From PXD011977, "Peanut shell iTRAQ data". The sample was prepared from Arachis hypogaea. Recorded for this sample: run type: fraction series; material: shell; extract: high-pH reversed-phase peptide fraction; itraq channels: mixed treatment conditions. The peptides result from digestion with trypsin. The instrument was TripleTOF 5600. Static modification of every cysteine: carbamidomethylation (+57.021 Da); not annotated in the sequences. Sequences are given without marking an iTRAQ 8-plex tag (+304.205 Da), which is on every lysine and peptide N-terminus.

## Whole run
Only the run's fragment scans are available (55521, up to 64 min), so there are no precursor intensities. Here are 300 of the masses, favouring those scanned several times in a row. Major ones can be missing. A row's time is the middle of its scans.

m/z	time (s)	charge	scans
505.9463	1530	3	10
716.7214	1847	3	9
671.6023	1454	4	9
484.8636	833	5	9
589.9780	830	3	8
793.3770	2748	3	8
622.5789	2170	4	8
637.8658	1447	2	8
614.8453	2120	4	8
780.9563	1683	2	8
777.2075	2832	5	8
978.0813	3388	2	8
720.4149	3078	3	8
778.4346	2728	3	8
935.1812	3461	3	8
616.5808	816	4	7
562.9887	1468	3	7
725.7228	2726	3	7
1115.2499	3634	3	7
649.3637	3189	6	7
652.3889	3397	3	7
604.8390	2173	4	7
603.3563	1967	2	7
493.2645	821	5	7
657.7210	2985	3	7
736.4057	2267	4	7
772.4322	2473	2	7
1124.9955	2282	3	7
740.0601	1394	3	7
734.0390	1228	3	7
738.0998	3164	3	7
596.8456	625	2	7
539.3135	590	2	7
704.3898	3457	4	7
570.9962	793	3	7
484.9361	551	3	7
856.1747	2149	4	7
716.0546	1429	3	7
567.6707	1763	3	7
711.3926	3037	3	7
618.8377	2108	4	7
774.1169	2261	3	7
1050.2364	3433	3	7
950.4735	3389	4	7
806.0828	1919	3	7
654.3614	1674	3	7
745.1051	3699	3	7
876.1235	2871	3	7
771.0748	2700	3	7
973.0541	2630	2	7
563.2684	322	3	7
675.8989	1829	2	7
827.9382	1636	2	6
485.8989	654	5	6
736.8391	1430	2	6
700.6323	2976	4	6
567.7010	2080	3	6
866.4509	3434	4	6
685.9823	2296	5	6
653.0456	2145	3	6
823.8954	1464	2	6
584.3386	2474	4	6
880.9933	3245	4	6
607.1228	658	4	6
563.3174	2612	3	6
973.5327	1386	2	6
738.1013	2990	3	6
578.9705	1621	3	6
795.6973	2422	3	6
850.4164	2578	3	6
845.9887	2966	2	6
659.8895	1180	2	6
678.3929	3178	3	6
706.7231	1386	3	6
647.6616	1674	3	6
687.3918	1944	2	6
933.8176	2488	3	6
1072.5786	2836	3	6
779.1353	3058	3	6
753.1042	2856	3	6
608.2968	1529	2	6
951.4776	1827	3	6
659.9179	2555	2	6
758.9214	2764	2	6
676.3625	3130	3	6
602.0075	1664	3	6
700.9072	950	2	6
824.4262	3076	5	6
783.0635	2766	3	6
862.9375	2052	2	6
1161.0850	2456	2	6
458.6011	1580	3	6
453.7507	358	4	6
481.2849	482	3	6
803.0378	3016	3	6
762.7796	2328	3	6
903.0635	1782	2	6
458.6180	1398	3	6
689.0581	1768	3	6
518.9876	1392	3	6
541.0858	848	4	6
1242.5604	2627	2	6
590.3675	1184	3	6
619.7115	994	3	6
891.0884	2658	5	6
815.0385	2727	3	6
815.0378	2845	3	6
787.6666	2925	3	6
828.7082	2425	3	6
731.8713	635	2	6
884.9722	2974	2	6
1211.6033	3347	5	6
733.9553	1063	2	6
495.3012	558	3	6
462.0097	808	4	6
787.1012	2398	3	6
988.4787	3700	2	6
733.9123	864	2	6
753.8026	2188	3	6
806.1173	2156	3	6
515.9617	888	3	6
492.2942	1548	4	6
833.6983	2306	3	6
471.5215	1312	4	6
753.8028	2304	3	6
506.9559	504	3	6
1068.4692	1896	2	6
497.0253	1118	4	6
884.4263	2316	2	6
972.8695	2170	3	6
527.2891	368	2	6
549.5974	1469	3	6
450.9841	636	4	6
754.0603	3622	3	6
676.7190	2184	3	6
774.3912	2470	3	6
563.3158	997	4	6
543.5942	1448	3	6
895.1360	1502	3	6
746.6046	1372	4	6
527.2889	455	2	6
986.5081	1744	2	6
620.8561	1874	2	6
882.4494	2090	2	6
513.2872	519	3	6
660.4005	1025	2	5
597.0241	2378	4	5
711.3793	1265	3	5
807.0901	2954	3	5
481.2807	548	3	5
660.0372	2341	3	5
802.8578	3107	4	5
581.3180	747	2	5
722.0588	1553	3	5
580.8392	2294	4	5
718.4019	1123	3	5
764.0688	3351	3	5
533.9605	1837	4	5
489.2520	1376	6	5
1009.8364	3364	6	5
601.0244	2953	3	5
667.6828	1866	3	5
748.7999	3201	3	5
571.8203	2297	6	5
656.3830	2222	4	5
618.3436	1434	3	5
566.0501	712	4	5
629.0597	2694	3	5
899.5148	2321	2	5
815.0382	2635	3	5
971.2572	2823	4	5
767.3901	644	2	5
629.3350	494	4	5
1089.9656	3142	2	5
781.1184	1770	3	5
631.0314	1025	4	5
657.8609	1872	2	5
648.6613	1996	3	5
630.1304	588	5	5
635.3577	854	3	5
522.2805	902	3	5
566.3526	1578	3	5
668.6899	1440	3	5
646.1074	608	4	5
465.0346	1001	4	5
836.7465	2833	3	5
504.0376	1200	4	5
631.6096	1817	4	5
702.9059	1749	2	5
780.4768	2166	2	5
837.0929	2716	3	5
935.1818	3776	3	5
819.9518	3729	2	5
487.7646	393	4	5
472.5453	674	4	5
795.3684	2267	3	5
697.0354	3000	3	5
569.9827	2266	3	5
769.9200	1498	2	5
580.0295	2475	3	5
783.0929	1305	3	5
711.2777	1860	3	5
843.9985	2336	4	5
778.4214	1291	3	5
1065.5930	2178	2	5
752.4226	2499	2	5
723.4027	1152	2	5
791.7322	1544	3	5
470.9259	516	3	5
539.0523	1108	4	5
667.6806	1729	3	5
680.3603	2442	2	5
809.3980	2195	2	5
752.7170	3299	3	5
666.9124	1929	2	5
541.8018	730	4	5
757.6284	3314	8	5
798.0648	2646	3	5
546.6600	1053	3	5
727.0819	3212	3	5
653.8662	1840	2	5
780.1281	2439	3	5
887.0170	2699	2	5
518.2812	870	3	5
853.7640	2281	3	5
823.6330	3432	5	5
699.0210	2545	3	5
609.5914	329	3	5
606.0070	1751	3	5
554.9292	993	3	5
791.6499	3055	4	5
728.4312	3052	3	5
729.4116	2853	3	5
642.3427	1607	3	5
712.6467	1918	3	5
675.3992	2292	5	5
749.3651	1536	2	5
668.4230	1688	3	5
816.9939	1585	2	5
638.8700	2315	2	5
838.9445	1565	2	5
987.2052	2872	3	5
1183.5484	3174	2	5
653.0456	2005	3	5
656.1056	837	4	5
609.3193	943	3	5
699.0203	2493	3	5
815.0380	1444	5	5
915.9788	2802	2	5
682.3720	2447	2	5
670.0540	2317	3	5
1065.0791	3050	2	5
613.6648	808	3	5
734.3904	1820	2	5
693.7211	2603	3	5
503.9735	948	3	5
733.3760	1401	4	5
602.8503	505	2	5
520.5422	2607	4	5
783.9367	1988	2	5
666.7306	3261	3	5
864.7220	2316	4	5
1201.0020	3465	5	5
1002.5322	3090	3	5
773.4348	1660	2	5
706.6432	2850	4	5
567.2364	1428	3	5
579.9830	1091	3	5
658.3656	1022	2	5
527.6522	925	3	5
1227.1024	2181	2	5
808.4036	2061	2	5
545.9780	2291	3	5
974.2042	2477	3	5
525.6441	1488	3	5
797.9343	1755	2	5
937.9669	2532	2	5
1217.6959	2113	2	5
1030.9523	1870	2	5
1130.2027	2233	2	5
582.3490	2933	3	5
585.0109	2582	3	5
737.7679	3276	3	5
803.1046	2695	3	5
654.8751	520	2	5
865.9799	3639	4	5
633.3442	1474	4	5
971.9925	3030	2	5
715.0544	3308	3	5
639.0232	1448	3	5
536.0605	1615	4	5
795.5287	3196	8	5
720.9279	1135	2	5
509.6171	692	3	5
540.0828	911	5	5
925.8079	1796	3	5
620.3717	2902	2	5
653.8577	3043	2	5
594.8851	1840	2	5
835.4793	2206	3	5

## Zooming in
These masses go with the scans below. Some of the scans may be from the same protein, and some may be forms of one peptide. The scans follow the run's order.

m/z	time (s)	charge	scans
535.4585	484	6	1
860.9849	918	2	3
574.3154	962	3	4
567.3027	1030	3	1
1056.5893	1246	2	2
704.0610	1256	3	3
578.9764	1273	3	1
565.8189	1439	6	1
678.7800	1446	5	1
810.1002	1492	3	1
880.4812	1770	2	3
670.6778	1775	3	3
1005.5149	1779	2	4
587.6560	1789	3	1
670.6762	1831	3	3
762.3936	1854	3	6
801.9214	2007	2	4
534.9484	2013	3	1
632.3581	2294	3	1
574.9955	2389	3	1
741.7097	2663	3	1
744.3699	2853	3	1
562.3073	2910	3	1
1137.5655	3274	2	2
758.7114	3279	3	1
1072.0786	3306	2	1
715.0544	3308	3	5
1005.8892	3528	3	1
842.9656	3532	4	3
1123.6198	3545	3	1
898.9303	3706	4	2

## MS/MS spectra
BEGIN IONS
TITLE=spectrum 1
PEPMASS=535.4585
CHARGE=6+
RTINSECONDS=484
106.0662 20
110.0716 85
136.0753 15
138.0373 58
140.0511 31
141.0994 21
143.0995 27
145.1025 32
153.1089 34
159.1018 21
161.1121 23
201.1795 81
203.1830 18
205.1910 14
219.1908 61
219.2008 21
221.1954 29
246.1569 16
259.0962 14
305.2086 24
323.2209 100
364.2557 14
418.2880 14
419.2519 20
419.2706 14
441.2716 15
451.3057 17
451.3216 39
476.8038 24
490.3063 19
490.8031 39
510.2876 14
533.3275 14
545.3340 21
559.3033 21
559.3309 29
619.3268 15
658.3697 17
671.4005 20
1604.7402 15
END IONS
Matches: unknown

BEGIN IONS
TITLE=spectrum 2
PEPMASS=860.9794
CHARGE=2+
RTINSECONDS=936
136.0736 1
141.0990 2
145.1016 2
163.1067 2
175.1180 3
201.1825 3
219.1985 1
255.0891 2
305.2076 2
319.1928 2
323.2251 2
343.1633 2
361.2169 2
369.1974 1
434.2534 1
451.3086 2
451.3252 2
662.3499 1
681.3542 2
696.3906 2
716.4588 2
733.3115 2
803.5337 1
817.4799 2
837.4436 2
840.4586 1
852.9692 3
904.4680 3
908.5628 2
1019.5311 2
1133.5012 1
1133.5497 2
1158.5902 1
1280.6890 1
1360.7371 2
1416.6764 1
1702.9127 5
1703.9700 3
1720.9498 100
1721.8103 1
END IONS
Matches:
#1 QIRDEITAEVSR, 90%
Source protein: Uncharacterized protein (Ahy_A03g015237, A0A445DZW6)
Peak assignments: p (1720.9498) | y1 (175.1180) | y8 (904.4680) | y3 (361.2169) | b9 (1360.7371) | b4 (817.4799) | y6 (662.3499)

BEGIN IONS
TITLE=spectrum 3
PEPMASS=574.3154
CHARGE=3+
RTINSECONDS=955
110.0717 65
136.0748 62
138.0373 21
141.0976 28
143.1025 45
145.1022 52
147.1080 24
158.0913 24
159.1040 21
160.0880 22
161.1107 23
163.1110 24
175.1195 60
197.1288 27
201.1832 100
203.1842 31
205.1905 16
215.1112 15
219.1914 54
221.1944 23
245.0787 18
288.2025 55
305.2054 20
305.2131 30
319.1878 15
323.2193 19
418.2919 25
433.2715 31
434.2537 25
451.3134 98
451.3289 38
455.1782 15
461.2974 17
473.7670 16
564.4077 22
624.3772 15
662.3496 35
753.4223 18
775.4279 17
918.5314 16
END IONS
Matches:
#1 QIRDEITAEVSR, 90%
Source protein: Uncharacterized protein (Ahy_A03g015237, A0A445DZW6)
Peak assignments: y1 (175.1195) | y6 (662.3496) | b1 (433.2715) | whole tag (305.2131) | y1-NH3 (158.0913) | y7 (775.4279) | b5++ (473.7670)

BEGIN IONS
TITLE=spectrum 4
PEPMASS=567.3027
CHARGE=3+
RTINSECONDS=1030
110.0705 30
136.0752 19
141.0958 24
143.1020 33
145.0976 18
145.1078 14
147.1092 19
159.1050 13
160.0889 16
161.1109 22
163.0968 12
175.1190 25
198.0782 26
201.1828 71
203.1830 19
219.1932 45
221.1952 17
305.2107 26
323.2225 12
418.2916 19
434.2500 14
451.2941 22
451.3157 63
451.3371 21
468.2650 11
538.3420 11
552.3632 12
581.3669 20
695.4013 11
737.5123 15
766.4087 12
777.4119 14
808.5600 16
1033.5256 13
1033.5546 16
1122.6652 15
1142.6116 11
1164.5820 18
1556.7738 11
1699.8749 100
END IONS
Matches:
#1 MRPSQEMLTFR, 90%
Source protein: K Homology domain-containing protein (Ahy_A08g038666, A0A445BU01)
Peak assignments: whole tag (305.2107) | y1 (175.1190) | b7 (1164.5820) | b6 (1033.5546)

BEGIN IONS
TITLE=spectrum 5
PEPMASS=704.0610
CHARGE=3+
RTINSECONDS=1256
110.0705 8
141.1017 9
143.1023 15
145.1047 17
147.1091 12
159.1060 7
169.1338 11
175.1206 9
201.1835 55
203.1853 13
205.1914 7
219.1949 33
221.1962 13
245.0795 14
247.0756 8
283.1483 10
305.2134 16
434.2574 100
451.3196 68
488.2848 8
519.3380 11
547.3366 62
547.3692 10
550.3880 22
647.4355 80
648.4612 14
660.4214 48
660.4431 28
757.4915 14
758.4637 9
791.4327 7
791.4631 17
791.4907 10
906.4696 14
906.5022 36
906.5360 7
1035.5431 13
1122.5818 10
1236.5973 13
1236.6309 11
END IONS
Matches:
#1 EILMDESNVQPVK, 99%
Source protein: Serine/threonine-protein phosphatase (Ahy_A06g026928, A0A445CM50)
Peak assignments: b1 (434.2574) | y3 (647.4355) | y1 (451.3196) | b2 (547.3366) | b3 (660.4214) | b5 (906.5022) | y2 (550.3880) | b4 (791.4631) | whole tag (305.2134) | y4-H2O (757.4915) | int. DE (245.0795) | b6 (1035.5431) | b8 (1236.5973) | a2 (519.3380) | b7 (1122.5818) | y4-NH3 (758.4637) | int. MD (247.0756)

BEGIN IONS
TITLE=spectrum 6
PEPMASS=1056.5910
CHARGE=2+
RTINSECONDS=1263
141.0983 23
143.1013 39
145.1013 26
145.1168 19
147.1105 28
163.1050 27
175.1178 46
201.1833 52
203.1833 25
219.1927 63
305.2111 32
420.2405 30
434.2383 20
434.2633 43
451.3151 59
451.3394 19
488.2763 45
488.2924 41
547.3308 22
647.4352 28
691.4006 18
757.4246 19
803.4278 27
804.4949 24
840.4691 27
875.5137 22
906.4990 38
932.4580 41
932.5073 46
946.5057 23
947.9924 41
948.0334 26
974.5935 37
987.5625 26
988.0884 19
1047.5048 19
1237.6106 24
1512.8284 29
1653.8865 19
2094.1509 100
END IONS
Matches:
#1 EILMDESNVQPVK with an M+2 precursor, 35%
Source protein: Serine/threonine-protein phosphatase (Ahy_A06g026928, A0A445CM50), if the peptide is right
Peak assignments: y1 (451.3151) | b1 (434.2633) | b5 (906.4990) | whole tag (305.2111) | y3 (647.4352) | b2 (547.3308)

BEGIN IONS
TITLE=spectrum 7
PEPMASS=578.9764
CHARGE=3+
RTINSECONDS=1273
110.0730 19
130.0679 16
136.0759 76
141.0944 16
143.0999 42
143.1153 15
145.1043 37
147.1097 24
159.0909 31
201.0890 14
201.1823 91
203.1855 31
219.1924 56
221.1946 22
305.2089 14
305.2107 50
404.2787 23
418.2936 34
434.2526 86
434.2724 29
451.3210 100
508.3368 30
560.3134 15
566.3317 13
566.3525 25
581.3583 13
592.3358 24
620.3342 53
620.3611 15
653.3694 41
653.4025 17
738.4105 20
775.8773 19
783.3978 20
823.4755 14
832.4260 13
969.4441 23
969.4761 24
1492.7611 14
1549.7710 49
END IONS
Matches:
#1 EWYEGLSDK, 99%
Source protein: Protein phosphatase methylesterase 1 (Ahy_A05g024791, A0A445D6P9)
Peak assignments: y1 (451.3210) | b1 (434.2526) | Y immonium (136.0759) | b2 (620.3342) | whole tag (305.2107) | y3 (653.3694) | W immonium (159.0909) | y2 (566.3525) | a2 (592.3358) | b5 (969.4761) | b3 (783.3978) | y5 (823.4755)

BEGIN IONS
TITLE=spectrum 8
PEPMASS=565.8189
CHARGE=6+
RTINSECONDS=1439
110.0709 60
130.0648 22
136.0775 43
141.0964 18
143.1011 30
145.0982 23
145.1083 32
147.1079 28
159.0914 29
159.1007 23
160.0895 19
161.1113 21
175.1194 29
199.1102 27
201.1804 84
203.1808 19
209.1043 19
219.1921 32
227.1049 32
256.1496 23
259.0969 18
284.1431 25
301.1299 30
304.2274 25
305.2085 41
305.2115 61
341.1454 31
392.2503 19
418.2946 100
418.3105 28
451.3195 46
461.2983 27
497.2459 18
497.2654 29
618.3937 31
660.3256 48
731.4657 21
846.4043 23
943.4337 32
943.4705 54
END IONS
Matches:
#1 IPENIVKPHDRDPTLIPWYHANR, 90%
Source protein: DNA repair RAD52-like protein (Ahy_B10g101120, A0A444WYJ9)
Peak assignments: b1 (418.2946) | H immonium (110.0709) | y7 (943.4705) | y5 (660.3256) | Y immonium (136.0775) | int. PEN (341.1454) | y1 (175.1194) | W immonium (159.0914) | y4 (497.2654) | y6 (846.4043)

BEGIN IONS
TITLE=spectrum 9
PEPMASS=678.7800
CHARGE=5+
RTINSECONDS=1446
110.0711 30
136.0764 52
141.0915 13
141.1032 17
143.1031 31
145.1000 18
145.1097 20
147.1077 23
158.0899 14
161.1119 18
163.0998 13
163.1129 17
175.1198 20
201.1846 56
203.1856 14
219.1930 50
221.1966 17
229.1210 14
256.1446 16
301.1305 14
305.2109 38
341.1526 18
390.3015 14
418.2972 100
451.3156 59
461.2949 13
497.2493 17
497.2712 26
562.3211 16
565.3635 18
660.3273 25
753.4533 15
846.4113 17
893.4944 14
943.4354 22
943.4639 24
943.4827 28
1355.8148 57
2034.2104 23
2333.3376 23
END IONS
The same neutral mass as scan 8, in a different charge state and at about the same time. Shared peaks include scan 8's b1, y1, y5, y6 and y7.
Matches:
#1 IPENIVKPHDRDPTLIPWYHANR, 90%
Source protein: DNA repair RAD52-like protein (Ahy_B10g101120, A0A444WYJ9)
Peak assignments: b1 (418.2972) | Y immonium (136.0764) | H immonium (110.0711) | y5 (660.3273) | y7 (943.4639) | y1 (175.1198) | y4 (497.2493) | y6 (846.4113) | y1-NH3 (158.0899) | a1 (390.3015)

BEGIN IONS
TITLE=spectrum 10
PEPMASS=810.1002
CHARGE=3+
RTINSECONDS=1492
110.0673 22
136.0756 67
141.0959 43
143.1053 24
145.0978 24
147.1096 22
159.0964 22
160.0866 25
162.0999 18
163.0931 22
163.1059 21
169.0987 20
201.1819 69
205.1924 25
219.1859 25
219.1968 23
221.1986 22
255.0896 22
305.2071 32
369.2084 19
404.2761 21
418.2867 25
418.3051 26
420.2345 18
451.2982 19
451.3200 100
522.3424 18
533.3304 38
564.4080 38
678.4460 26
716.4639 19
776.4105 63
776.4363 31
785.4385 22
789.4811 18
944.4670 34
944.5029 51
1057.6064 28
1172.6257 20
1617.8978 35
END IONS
Matches:
#1 LDQDPALDSEYAQNLK, 90%
Source protein: Peroxidase (Ahy_A08g039642, A0A445BWX1)
Peak assignments: y1 (451.3200) | Y immonium (136.0756) | b4 (776.4105) | b6 (944.5029) | b2 (533.3304) | y2 (564.4080) | y3 (678.4460) | b8 (1172.6257) | y4-NH3 (789.4811)

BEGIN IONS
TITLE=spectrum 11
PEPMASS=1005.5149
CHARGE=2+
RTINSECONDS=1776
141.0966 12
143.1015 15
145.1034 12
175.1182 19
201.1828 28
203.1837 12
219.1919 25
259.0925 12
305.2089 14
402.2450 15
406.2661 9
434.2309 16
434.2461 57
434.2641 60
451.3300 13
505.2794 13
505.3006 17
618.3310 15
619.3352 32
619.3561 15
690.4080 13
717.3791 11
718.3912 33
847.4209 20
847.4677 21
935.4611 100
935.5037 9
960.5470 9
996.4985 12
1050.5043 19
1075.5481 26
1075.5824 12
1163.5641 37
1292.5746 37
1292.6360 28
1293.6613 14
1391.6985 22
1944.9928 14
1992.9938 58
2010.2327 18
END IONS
Matches:
#1 EANVELDSMVSENLR, 99%
Source protein: Protein TIC110 (Ahy_B07g087254, A0A444YBK8)
Peak assignments: y8 (935.4611) | y10 (1163.5641) | b4 (718.3912) | b3 (619.3352) | y11 (1292.6360) | b7 (1075.5481) | y12 (1391.6985) | y1 (175.1182) | y9 (1050.5043) | b2 (505.3006) | y5 (618.3310) | y3 (402.2450) | a4 (690.4080) | p-H2O++ (996.4985) | y6 (717.3791) | a1 (406.2661) | b6 (960.5470)

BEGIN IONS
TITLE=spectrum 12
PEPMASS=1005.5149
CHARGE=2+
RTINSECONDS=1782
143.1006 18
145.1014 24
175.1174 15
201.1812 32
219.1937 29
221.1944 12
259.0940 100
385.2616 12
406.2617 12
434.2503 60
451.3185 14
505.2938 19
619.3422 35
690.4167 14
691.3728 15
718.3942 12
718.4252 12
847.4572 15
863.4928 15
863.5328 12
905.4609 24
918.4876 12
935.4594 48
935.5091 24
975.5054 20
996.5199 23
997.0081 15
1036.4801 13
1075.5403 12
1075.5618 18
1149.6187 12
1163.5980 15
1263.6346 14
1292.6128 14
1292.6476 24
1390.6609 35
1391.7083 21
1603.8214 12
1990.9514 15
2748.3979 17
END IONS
Same precursor as scan 11 and at about the same time. Shared peaks include that scan's b2, b3, b4, b7, y1, y8, y11 and y12.
Matches:
#1 EANVELDSMVSENLR, 99%
Source protein: Protein TIC110 (Ahy_B07g087254, A0A444YBK8)
Peak assignments: b1 (434.2503) | y8 (935.4594) | b3 (619.3422) | p-H2O++ (996.5199) | y12 (1391.7083) | b2 (505.2938) | b7 (1075.5618) | p-NH3++ (997.0081) | y1 (175.1174) | b5 (847.4572) | y11 (1292.6128) | a1 (406.2617) | b4 (718.3942)

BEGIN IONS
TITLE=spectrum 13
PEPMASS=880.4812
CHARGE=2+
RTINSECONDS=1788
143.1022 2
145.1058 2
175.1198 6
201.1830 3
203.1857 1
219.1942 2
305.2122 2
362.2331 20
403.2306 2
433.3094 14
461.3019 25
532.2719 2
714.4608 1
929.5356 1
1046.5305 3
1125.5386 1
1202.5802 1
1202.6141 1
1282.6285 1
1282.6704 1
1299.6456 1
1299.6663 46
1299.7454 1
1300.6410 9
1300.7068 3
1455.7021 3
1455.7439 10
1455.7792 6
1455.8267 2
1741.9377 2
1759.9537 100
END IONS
Matches:
#1 GVPGVSQAVEELDR, 99%
Source protein: Protein TIC110 (Ahy_B07g087254, A0A444YBK8)
Peak assignments: p (1759.9537) | b2 (461.3019) | b1 (362.2331) | a2 (433.3094) | y1 (175.1198) | y4 (532.2719) | whole tag (305.2122) | y3 (403.2306) | y12-NH3 (1282.6285) | y11 (1202.6141) | y12 (1299.6456) | b7 (929.5356)

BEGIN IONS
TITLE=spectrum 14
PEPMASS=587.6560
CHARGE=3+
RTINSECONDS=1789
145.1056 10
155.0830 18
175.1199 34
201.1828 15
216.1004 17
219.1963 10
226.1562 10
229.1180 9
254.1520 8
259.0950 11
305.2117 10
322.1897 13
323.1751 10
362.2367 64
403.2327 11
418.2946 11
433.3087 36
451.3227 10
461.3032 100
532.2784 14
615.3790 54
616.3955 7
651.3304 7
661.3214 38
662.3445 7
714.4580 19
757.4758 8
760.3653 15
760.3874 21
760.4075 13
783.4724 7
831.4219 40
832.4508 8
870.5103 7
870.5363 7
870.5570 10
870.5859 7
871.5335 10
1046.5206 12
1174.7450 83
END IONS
Matches:
#1 GVPGVSQAVEELDR with an M+1 precursor, 99%
Source protein: Protein TIC110 (Ahy_B07g087254, A0A444YBK8)
Peak assignments: b2 (461.3032) | b1 (362.2367) | b4 (615.3790) | y7 (831.4219) | y5 (661.3214) | a2 (433.3087) | y1 (175.1199) | y6 (760.3874) | b5 (714.4580) | int. PG (155.0830) | int. SQ (216.1004) | y4 (532.2784) | y9 (1046.5206) | y3 (403.2327) | int. EE (259.0950) | int. VE (229.1180) | int. VPG (254.1520) | b6-H2O (783.4724)

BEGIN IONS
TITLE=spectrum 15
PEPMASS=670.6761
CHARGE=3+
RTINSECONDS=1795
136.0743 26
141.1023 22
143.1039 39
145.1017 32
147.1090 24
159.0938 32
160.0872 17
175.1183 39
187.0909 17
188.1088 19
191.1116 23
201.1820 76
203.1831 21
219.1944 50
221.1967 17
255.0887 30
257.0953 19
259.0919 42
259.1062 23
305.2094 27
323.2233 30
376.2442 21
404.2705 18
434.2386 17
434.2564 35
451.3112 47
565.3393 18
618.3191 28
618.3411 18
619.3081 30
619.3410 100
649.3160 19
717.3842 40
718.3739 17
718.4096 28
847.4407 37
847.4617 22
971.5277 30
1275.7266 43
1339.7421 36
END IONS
Same neutral mass as scan 11, in a different charge state and at about the same time. The peaks in common include that scan's b3, y1, y5 and y6.
Matches:
#1 EANVELDSMVSENLR, 99%
Source protein: Protein TIC110 (Ahy_B07g087254, A0A444YBK8)
Peak assignments: b3 (619.3410) | y6 (717.3842) | y1 (175.1183) | b5 (847.4407) | b1 (434.2564) | y5 (618.3191) | b4 (718.4096) | whole tag (305.2094)

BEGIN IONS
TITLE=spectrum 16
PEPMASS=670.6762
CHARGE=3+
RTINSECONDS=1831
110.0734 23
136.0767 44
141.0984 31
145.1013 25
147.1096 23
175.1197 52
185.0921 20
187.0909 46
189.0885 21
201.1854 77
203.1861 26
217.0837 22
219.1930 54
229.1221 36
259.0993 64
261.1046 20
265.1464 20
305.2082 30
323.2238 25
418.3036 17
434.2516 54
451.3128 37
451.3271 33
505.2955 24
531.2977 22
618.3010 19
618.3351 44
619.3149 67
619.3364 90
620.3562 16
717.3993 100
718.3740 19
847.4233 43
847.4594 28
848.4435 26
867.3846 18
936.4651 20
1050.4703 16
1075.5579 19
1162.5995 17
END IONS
Same precursor as scan 15. The peaks in common include scan 15's b1, b3, b5, y1 and y6.
Matches:
#1 EANVELDSMVSENLR, 99%
Source protein: Protein TIC110 (Ahy_B07g087254, A0A444YBK8)
Peak assignments: y6 (717.3993) | b3 (619.3364) | b1 (434.2516) | y1 (175.1197) | y5 (618.3351) | b5 (847.4594) | y7 (848.4435) | b2 (505.2955) | y4 (531.2977) | b7 (1075.5579) | b8 (1162.5995) | y9 (1050.4703)

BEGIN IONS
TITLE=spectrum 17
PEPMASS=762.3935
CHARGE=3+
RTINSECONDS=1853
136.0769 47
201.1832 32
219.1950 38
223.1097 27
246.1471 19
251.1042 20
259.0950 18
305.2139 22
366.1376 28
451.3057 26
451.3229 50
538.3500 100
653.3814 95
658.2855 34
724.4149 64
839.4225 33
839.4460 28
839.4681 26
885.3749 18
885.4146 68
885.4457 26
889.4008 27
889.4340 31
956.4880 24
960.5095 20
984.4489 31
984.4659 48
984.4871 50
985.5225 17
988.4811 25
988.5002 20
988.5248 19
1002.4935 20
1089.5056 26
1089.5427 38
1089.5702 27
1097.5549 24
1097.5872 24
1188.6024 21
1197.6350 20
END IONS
Matches:
#1 LAQ(-nh3)SVTDGELEMADSK, 35%
Source protein: Protein TIC110 (Ahy_B07g087254, A0A444YBK8), if the peptide is right
Peak assignments: y2 (538.3500) | y3 (653.3814) | y4 (724.4149) | y6 (984.4871) | y1 (451.3229) | y7 (1097.5872) | whole tag (305.2139) | b9 (1188.6024) | b7-NH3 (985.5225)

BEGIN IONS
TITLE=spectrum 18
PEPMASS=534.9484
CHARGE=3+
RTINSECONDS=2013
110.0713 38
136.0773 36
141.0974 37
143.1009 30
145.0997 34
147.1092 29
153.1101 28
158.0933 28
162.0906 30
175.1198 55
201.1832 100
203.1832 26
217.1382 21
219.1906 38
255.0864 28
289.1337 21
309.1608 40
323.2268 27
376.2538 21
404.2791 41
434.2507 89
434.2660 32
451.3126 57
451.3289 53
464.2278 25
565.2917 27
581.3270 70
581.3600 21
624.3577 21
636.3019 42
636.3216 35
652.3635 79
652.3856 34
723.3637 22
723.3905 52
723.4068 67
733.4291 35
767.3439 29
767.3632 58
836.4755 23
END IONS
Matches:
#1 EFAAIMATGTMR, 99%
Source protein: PPPDE domain-containing protein (Ahy_A08g037810, A0A445BRY7)
Peak assignments: b1 (434.2507) | b3 (652.3635) | b2 (581.3270) | y7 (767.3632) | y1 (175.1198) | b4 (723.3905) | y6 (636.3216) | y1-NH3 (158.0933) | y4 (464.2278) | b5 (836.4755) | y2-NH3 (289.1337) | a3 (624.3577)

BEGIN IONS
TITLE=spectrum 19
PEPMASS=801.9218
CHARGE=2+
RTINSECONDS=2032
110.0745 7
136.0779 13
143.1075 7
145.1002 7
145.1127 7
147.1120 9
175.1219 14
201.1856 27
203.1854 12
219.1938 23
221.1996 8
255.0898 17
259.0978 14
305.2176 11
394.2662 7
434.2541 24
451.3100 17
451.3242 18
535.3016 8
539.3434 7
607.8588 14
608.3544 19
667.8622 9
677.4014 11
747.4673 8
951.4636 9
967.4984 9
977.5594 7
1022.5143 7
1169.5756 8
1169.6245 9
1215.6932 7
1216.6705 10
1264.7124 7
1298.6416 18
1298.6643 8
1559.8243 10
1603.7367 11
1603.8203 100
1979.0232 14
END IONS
Matches:
#1 EFAAIMATGTMR, 90%
Source protein: PPPDE domain-containing protein (Ahy_A08g037810, A0A445BRY7)
Peak assignments: b1 (434.2541) | y1 (175.1219) | y9 (951.4636) | y11 (1169.5756) | y10 (1022.5143)

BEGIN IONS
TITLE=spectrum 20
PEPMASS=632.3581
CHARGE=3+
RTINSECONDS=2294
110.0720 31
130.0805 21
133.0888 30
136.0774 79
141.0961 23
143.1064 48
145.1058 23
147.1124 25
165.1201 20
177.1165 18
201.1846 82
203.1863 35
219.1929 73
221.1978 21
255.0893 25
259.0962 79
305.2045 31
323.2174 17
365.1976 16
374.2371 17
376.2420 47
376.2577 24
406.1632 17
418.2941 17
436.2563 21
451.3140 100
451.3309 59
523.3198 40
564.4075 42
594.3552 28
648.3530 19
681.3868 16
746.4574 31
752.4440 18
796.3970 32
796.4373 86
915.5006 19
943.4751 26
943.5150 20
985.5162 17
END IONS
Matches:
#1 AFASDFVTGMIK, 99%
Source protein: Peroxidase (Ahy_A01g004283, A0A445EVF8)
Peak assignments: y1 (451.3140) | y2 (564.4075) | b2 (523.3198) | b3 (594.3552) | b6 (943.4751) | b4 (681.3868)

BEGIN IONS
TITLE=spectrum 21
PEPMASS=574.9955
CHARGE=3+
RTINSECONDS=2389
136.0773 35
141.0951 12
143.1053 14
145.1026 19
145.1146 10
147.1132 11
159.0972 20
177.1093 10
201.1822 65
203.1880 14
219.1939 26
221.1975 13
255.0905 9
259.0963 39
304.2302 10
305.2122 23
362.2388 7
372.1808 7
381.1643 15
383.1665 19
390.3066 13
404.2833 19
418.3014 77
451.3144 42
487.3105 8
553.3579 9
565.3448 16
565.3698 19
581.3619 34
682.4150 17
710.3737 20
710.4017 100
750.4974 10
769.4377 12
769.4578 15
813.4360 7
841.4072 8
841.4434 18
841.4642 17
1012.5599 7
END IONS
Matches:
#1 LYEMIGFNK, 99%
Source protein: Peptidase S49 domain-containing protein (Ahy_A01g000265, A0A445EJV1)
Peak assignments: b3 (710.4017) | b1 (418.3014) | y1 (451.3144) | Y immonium (136.0773) | b2 (581.3619) | whole tag (305.2122) | y2 (565.3698) | b4 (841.4434) | a3 (682.4150) | y4 (769.4578) | a1 (390.3066) | a2 (553.3579)

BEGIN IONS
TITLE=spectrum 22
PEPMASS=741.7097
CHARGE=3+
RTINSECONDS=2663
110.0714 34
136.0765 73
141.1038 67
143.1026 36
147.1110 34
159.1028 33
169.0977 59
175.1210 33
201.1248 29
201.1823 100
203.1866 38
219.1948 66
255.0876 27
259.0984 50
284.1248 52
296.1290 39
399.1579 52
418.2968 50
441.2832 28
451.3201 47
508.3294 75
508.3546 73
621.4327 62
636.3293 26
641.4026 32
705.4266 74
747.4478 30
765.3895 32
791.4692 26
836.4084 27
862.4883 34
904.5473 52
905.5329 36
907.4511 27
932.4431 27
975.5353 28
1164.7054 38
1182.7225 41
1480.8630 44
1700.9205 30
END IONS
Matches:
#1 AEMEAALASLN(deam)DVELEGR, 45%
Source protein: 29 kDa ribonucleoprotein A (Ahy_B09g095072, A0A444XCU1), if the peptide is right
Peak assignments: y1 (175.1210) | b4 (765.3895) | y8 (932.4431) | b6 (907.4511) | b5 (836.4084) | b3 (636.3293)

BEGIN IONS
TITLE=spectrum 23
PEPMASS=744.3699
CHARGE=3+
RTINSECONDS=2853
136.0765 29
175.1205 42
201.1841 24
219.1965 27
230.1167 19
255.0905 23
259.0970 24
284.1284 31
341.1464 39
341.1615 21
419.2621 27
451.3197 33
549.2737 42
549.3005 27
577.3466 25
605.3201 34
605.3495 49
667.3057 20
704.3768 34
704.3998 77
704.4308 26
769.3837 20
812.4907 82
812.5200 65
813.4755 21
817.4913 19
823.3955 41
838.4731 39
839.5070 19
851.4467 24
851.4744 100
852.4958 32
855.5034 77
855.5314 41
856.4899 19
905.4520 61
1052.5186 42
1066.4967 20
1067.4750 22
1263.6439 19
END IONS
Matches:
#1 EDIENFINEGVYDVDR, 90%
Source protein: Peptidase S49 domain-containing protein (Ahy_A01g000265, A0A445EJV1)
Peak assignments: b5 (905.4520) | b6 (1052.5186) | y1 (175.1205) | b2 (549.2737) | y7 (823.3955) | Y immonium (136.0765) | y5 (667.3057) | y9 (1066.4967)

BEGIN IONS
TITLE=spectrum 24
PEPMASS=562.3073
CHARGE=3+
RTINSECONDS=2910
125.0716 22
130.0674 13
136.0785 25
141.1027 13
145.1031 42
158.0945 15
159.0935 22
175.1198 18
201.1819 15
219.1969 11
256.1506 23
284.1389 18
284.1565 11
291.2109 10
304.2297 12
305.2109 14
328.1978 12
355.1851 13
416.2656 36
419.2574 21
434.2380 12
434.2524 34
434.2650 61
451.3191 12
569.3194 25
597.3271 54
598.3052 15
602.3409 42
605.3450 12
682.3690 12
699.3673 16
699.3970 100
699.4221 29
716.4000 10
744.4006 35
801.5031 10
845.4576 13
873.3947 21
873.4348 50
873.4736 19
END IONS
Matches:
#1 EYFEIPWAGLR, 99%
Source protein: FAD/NAD(P)-binding domain-containing protein (Ahy_A03g015805, A0A445E1J5)
Peak assignments: y6 (699.3970) | b2 (597.3271) | b4 (873.4348) | y5 (602.3409) | y4 (416.2656) | b3 (744.4006) | b1 (434.2524) | a2 (569.3194) | Y immonium (136.0785) | W immonium (159.0935) | int. PW (284.1389) | y1 (175.1198) | y1-NH3 (158.0945) | y6-NH3 (682.3690) | y3-NH3 (328.1978) | a3 (716.4000)

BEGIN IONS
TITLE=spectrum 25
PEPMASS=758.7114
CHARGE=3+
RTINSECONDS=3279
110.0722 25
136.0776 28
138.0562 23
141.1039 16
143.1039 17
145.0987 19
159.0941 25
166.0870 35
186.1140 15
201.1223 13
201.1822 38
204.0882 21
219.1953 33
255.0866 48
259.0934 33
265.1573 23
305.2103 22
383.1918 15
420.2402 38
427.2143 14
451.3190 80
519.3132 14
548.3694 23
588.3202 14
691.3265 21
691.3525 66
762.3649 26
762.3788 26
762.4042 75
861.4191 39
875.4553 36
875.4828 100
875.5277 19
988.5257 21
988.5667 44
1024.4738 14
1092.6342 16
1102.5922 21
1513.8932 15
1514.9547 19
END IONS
Matches:
#1 DVGDALLNSTAEEENFVF, 99%
Source protein: Protein TIC110 (Ahy_B07g087254, A0A444YBK8)
Peak assignments: b6 (875.4828) | b5 (762.4042) | b4 (691.3525) | b7 (988.5667) | b1 (420.2402) | y1 (166.0870) | y2 (265.1573) | b8 (1102.5922) | b2 (519.3132)

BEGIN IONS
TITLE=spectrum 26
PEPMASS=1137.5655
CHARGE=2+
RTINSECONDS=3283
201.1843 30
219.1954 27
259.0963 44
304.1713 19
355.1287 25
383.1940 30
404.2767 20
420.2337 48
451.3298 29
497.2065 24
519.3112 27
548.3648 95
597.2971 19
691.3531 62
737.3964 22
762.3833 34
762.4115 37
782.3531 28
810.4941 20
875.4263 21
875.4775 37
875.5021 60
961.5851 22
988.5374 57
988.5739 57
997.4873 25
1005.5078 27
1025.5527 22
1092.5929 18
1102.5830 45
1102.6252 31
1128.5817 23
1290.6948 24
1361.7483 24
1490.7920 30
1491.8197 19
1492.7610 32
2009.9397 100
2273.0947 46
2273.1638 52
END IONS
Same neutral mass as scan 25, at another charge and at about the same time. The peaks in common include scan 25's b1, b2, b4, b6 and b7.
Matches:
#1 DVGDALLNSTAEEENFVF, 99%
Source protein: Protein TIC110 (Ahy_B07g087254, A0A444YBK8)
Peak assignments: b16 (2009.9397) | b4 (691.3531) | b7 (988.5739) | b1 (420.2337) | b6 (875.4775) | b5 (762.3833) | b8 (1102.6252) | b12 (1490.7920) | b2 (519.3112) | b11 (1361.7483) | b10 (1290.6948) | p-H2O++ (1128.5817)

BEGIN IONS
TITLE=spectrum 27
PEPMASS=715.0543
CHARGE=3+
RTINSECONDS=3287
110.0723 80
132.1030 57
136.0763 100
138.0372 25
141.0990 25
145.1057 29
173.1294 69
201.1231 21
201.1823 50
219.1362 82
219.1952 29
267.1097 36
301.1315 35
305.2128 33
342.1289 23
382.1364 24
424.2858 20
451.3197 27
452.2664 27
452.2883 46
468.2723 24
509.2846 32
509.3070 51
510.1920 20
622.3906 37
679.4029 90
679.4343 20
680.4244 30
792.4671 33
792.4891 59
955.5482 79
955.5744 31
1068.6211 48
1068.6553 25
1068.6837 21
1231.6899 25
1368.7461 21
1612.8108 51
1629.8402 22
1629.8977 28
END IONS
Matches:
#1 FGLGLYLYHEDQLASI, 99%
Source protein: DNA repair RAD52-like protein (Ahy_B10g101120, A0A444WYJ9)
Peak assignments: Y immonium (136.0763) | b4 (679.4029) | y2 (219.1362) | H immonium (110.0723) | b6 (955.5482) | b5 (792.4891) | y1 (132.1030) | b2 (509.3070) | b11 (1612.8108) | b1 (452.2883) | b3 (622.3906) | int. HE (267.1097) | int. YH (301.1315) | whole tag (305.2128) | b7 (1068.6553) | b8 (1231.6899) | int. HED (382.1364) | y2-H2O (201.1231) | b9 (1368.7461) | int. HEDQ (510.1920) | a1 (424.2858)

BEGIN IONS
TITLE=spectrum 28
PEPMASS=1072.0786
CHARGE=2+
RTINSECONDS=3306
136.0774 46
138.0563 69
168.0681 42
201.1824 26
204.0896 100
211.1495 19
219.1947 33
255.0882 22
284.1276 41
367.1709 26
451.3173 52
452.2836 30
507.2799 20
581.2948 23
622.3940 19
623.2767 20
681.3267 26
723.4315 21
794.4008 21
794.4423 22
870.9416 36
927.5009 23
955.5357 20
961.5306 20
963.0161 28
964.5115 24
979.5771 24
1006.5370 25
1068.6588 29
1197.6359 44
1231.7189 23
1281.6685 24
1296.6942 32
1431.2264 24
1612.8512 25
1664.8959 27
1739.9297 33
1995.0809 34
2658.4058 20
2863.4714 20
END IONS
Same neutral mass as scan 27, in a different charge state and at about the same time. Recurring here: scan 27's b1, b3 and b7.
Matches:
#1 FGLGLYLYHEDQLASI, 99%
Source protein: DNA repair RAD52-like protein (Ahy_B10g101120, A0A444WYJ9)
Peak assignments: Y immonium (136.0774) | b1 (452.2836) | b7 (1068.6588) | b14++ (963.0161) | b15++ (1006.5370) | b11 (1612.8512) | b8 (1231.7189) | b13++ (927.5009) | b3 (622.3940)

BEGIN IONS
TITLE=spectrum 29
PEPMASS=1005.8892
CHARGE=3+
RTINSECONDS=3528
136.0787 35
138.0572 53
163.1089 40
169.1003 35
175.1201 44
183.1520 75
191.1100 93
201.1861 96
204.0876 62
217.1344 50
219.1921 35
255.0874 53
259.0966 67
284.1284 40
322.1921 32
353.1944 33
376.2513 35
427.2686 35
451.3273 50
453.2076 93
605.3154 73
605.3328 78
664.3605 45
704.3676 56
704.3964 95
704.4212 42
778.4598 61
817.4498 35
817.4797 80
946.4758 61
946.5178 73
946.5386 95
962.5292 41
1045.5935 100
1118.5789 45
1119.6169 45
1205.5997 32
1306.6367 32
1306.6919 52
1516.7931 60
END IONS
Matches:
#1 AGGDVIEVPLPFPLTSPNEIITEFR, 99%
Source protein: Aminotransferase class V domain-containing protein (Ahy_A09g045022, A0A445BLB7)
Peak assignments: b8 (1045.5935) | b5 (704.3964) | b6 (817.4797) | b4 (605.3154) | b7 (946.5178) | y6 (778.4598) | y13 (1516.7931) | y11 (1306.6919) | y9 (1118.5789) | y1 (175.1201) | b1 (376.2513) | y2 (322.1921) | y10 (1205.5997)

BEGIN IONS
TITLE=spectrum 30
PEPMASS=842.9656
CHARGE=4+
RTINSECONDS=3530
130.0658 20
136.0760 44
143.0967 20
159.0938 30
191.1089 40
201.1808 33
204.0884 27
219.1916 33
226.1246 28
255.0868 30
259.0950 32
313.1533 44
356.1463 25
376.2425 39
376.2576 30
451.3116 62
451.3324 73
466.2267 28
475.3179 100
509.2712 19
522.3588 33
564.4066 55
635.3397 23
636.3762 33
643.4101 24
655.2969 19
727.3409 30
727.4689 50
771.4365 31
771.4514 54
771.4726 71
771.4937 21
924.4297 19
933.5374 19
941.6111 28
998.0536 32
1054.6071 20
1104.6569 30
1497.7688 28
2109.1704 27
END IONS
Matches:
#1 AVPAQPQSWEVPEELADLYTIYLK, 90%
Source protein: Protein TIC110 (Ahy_B07g087254, A0A444YBK8)
Peak assignments: b2 (475.3179) | b5 (771.4726) | y1 (451.3116) | y2 (564.4066) | y3 (727.4689) | Y immonium (136.0760) | int. PQS (313.1533) | b1 (376.2425) | W immonium (159.0938) | int. PQSWEV (727.3409) | y6 (1104.6569) | y5 (941.6111) | int. PEE (356.1463) | b4 (643.4101) | int. PEELAD (655.2969)

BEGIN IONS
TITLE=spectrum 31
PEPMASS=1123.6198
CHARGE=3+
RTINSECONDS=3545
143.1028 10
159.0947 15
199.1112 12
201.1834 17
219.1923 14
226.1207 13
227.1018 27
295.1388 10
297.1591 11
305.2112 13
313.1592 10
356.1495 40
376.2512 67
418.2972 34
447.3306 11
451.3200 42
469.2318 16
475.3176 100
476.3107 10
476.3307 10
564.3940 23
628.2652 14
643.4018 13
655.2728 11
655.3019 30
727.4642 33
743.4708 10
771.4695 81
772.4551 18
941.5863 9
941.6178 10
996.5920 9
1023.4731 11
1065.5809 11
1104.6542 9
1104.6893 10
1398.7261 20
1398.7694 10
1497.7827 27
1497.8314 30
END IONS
The same neutral mass as scan 30, in a different charge state and at about the same time. Shared peaks include scan 30's b1, b2, b4, b5, y1, y2, y3 and y6.
Matches:
#1 AVPAQPQSWEVPEELADLYTIYLK, 99%
Source protein: Protein TIC110 (Ahy_B07g087254, A0A444YBK8)
Peak assignments: b2 (475.3176) | b5 (771.4695) | b1 (376.2512) | y1 (451.3200) | y3 (727.4642) | b11 (1497.7827) | int. PE (227.1018) | y2 (564.3940) | b10 (1398.7261) | W immonium (159.0947) | b4 (643.4018) | whole tag (305.2112) | a2 (447.3306) | b8-H2O (1065.5809) | a5 (743.4708) | b7 (996.5920) | y5 (941.5863) | y6 (1104.6542)

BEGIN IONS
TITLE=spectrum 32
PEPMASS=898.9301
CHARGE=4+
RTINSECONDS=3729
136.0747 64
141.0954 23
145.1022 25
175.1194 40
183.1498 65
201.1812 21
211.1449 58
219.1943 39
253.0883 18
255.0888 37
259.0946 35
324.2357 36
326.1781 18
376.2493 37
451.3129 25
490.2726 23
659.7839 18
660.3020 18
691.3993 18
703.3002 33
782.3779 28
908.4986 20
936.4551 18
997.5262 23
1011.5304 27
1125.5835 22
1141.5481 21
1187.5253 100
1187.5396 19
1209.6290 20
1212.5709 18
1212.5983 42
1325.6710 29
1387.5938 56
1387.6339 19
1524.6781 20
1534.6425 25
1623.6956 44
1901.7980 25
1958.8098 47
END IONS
Matches:
#1 AWEEDHDMSFAYDGVPLLAMLDEYAMLR, 90%
Source protein: 65-kDa microtubule-associated protein (Ahy_B07g088720, A0A444YF82)
Peak assignments: b7 (1187.5253) | int. PL-CO (183.1498) | Y immonium (136.0747) | int. PL (211.1449) | b9-H2O (1387.5938) | b14 (1958.8098) | b11 (1623.6956) | y1 (175.1194) | b1 (376.2493) | b9++ (703.3002) | y11 (1325.6710) | y6 (782.3779) | b13 (1901.7980) | b10-H2O (1534.6425) | y4 (490.2726) | y9 (1141.5481) | b8++ (659.7839) | y10 (1212.5709)

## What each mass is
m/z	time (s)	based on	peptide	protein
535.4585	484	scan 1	no label	-
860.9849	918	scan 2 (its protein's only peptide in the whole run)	QIRDEITAEVSR	Uncharacterized protein (A0A445DZW6) (rests on one peptide)
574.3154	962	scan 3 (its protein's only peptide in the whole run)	QIRDEITAEVSR	Uncharacterized protein (A0A445DZW6) (rests on one peptide)
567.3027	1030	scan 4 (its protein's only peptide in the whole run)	MRPSQEMLTFR	K Homology domain-containing protein (A0A445BU01) (rests on one peptide)
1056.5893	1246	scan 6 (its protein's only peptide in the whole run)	EILMDESNVQPVK with an M+2 precursor (only a guess)	Serine/threonine-protein phosphatase (A0A445CM50), if the peptide is right (rests on one peptide)
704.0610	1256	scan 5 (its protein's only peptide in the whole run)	EILMDESNVQPVK	Serine/threonine-protein phosphatase (A0A445CM50) (rests on one peptide)
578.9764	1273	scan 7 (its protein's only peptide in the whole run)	EWYEGLSDK	Protein phosphatase methylesterase 1 (A0A445D6P9) (rests on one peptide)
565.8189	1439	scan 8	IPENIVKPHDRDPTLIPWYHANR	DNA repair RAD52-like protein (A0A444WYJ9)
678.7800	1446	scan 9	IPENIVKPHDRDPTLIPWYHANR	DNA repair RAD52-like protein (A0A444WYJ9)
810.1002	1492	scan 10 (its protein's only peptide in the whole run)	LDQDPALDSEYAQNLK	Peroxidase (A0A445BWX1) (rests on one peptide)
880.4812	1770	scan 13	GVPGVSQAVEELDR	Protein TIC110 (A0A444YBK8)
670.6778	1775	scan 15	EANVELDSMVSENLR	Protein TIC110 (A0A444YBK8)
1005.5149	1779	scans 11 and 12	EANVELDSMVSENLR	Protein TIC110 (A0A444YBK8)
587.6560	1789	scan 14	GVPGVSQAVEELDR with an M+1 precursor	Protein TIC110 (A0A444YBK8)
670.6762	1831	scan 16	EANVELDSMVSENLR	Protein TIC110 (A0A444YBK8)
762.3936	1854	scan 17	LAQ(-nh3)SVTDGELEMADSK (only a guess)	Protein TIC110 (A0A444YBK8), if the peptide is right
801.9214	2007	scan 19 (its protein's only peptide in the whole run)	EFAAIMATGTMR	PPPDE domain-containing protein (A0A445BRY7) (rests on one peptide)
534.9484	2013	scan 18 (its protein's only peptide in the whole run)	EFAAIMATGTMR	PPPDE domain-containing protein (A0A445BRY7) (rests on one peptide)
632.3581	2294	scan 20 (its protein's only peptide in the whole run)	AFASDFVTGMIK	Peroxidase (A0A445EVF8) (rests on one peptide)
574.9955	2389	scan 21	LYEMIGFNK	Peptidase S49 domain-containing protein (A0A445EJV1)
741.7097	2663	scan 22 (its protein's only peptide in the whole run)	AEMEAALASLN(deam)DVELEGR (only a guess)	29 kDa ribonucleoprotein A (A0A444XCU1), if the peptide is right (rests on one peptide)
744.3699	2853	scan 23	EDIENFINEGVYDVDR	Peptidase S49 domain-containing protein (A0A445EJV1)
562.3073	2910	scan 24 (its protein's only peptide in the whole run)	EYFEIPWAGLR	FAD/NAD(P)-binding domain-containing protein (A0A445E1J5) (rests on one peptide)
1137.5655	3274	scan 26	DVGDALLNSTAEEENFVF	Protein TIC110 (A0A444YBK8)
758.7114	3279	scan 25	DVGDALLNSTAEEENFVF	Protein TIC110 (A0A444YBK8)
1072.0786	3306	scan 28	FGLGLYLYHEDQLASI	DNA repair RAD52-like protein (A0A444WYJ9)
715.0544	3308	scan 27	FGLGLYLYHEDQLASI	DNA repair RAD52-like protein (A0A444WYJ9)
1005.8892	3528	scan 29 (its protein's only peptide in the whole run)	AGGDVIEVPLPFPLTSPNEIITEFR	Aminotransferase class V domain-containing protein (A0A445BLB7) (rests on one peptide)
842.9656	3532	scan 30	AVPAQPQSWEVPEELADLYTIYLK	Protein TIC110 (A0A444YBK8)
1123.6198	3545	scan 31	AVPAQPQSWEVPEELADLYTIYLK	Protein TIC110 (A0A444YBK8)
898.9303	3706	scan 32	AWEEDHDMSFAYDGVPLLAMLDEYAMLR	65-kDa microtubule-associated protein (A0A444YF82)

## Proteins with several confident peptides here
- Scans 8, 9, 27 and 28: 2 peptides of DNA repair RAD52-like protein (Ahy_B10g101120, A0A444WYJ9). These scans cover residues 118-140 and 213-228 of its 228 residues.
- Scans 11, 12, 13, 14, 15, 16, 25, 26, 30 and 31: 4 peptides of Protein TIC110 (Ahy_B07g087254, A0A444YBK8). These scans cover residues 355-368, 838-852, 935-958 and 985-1002 of its 1002 residues. Scan 17 may belong here too.
- Scans 21 and 23: 2 peptides of Peptidase S49 domain-containing protein (Ahy_A01g000265, A0A445EJV1). These scans cover residues 278-293 and 469-477 of its 635 residues.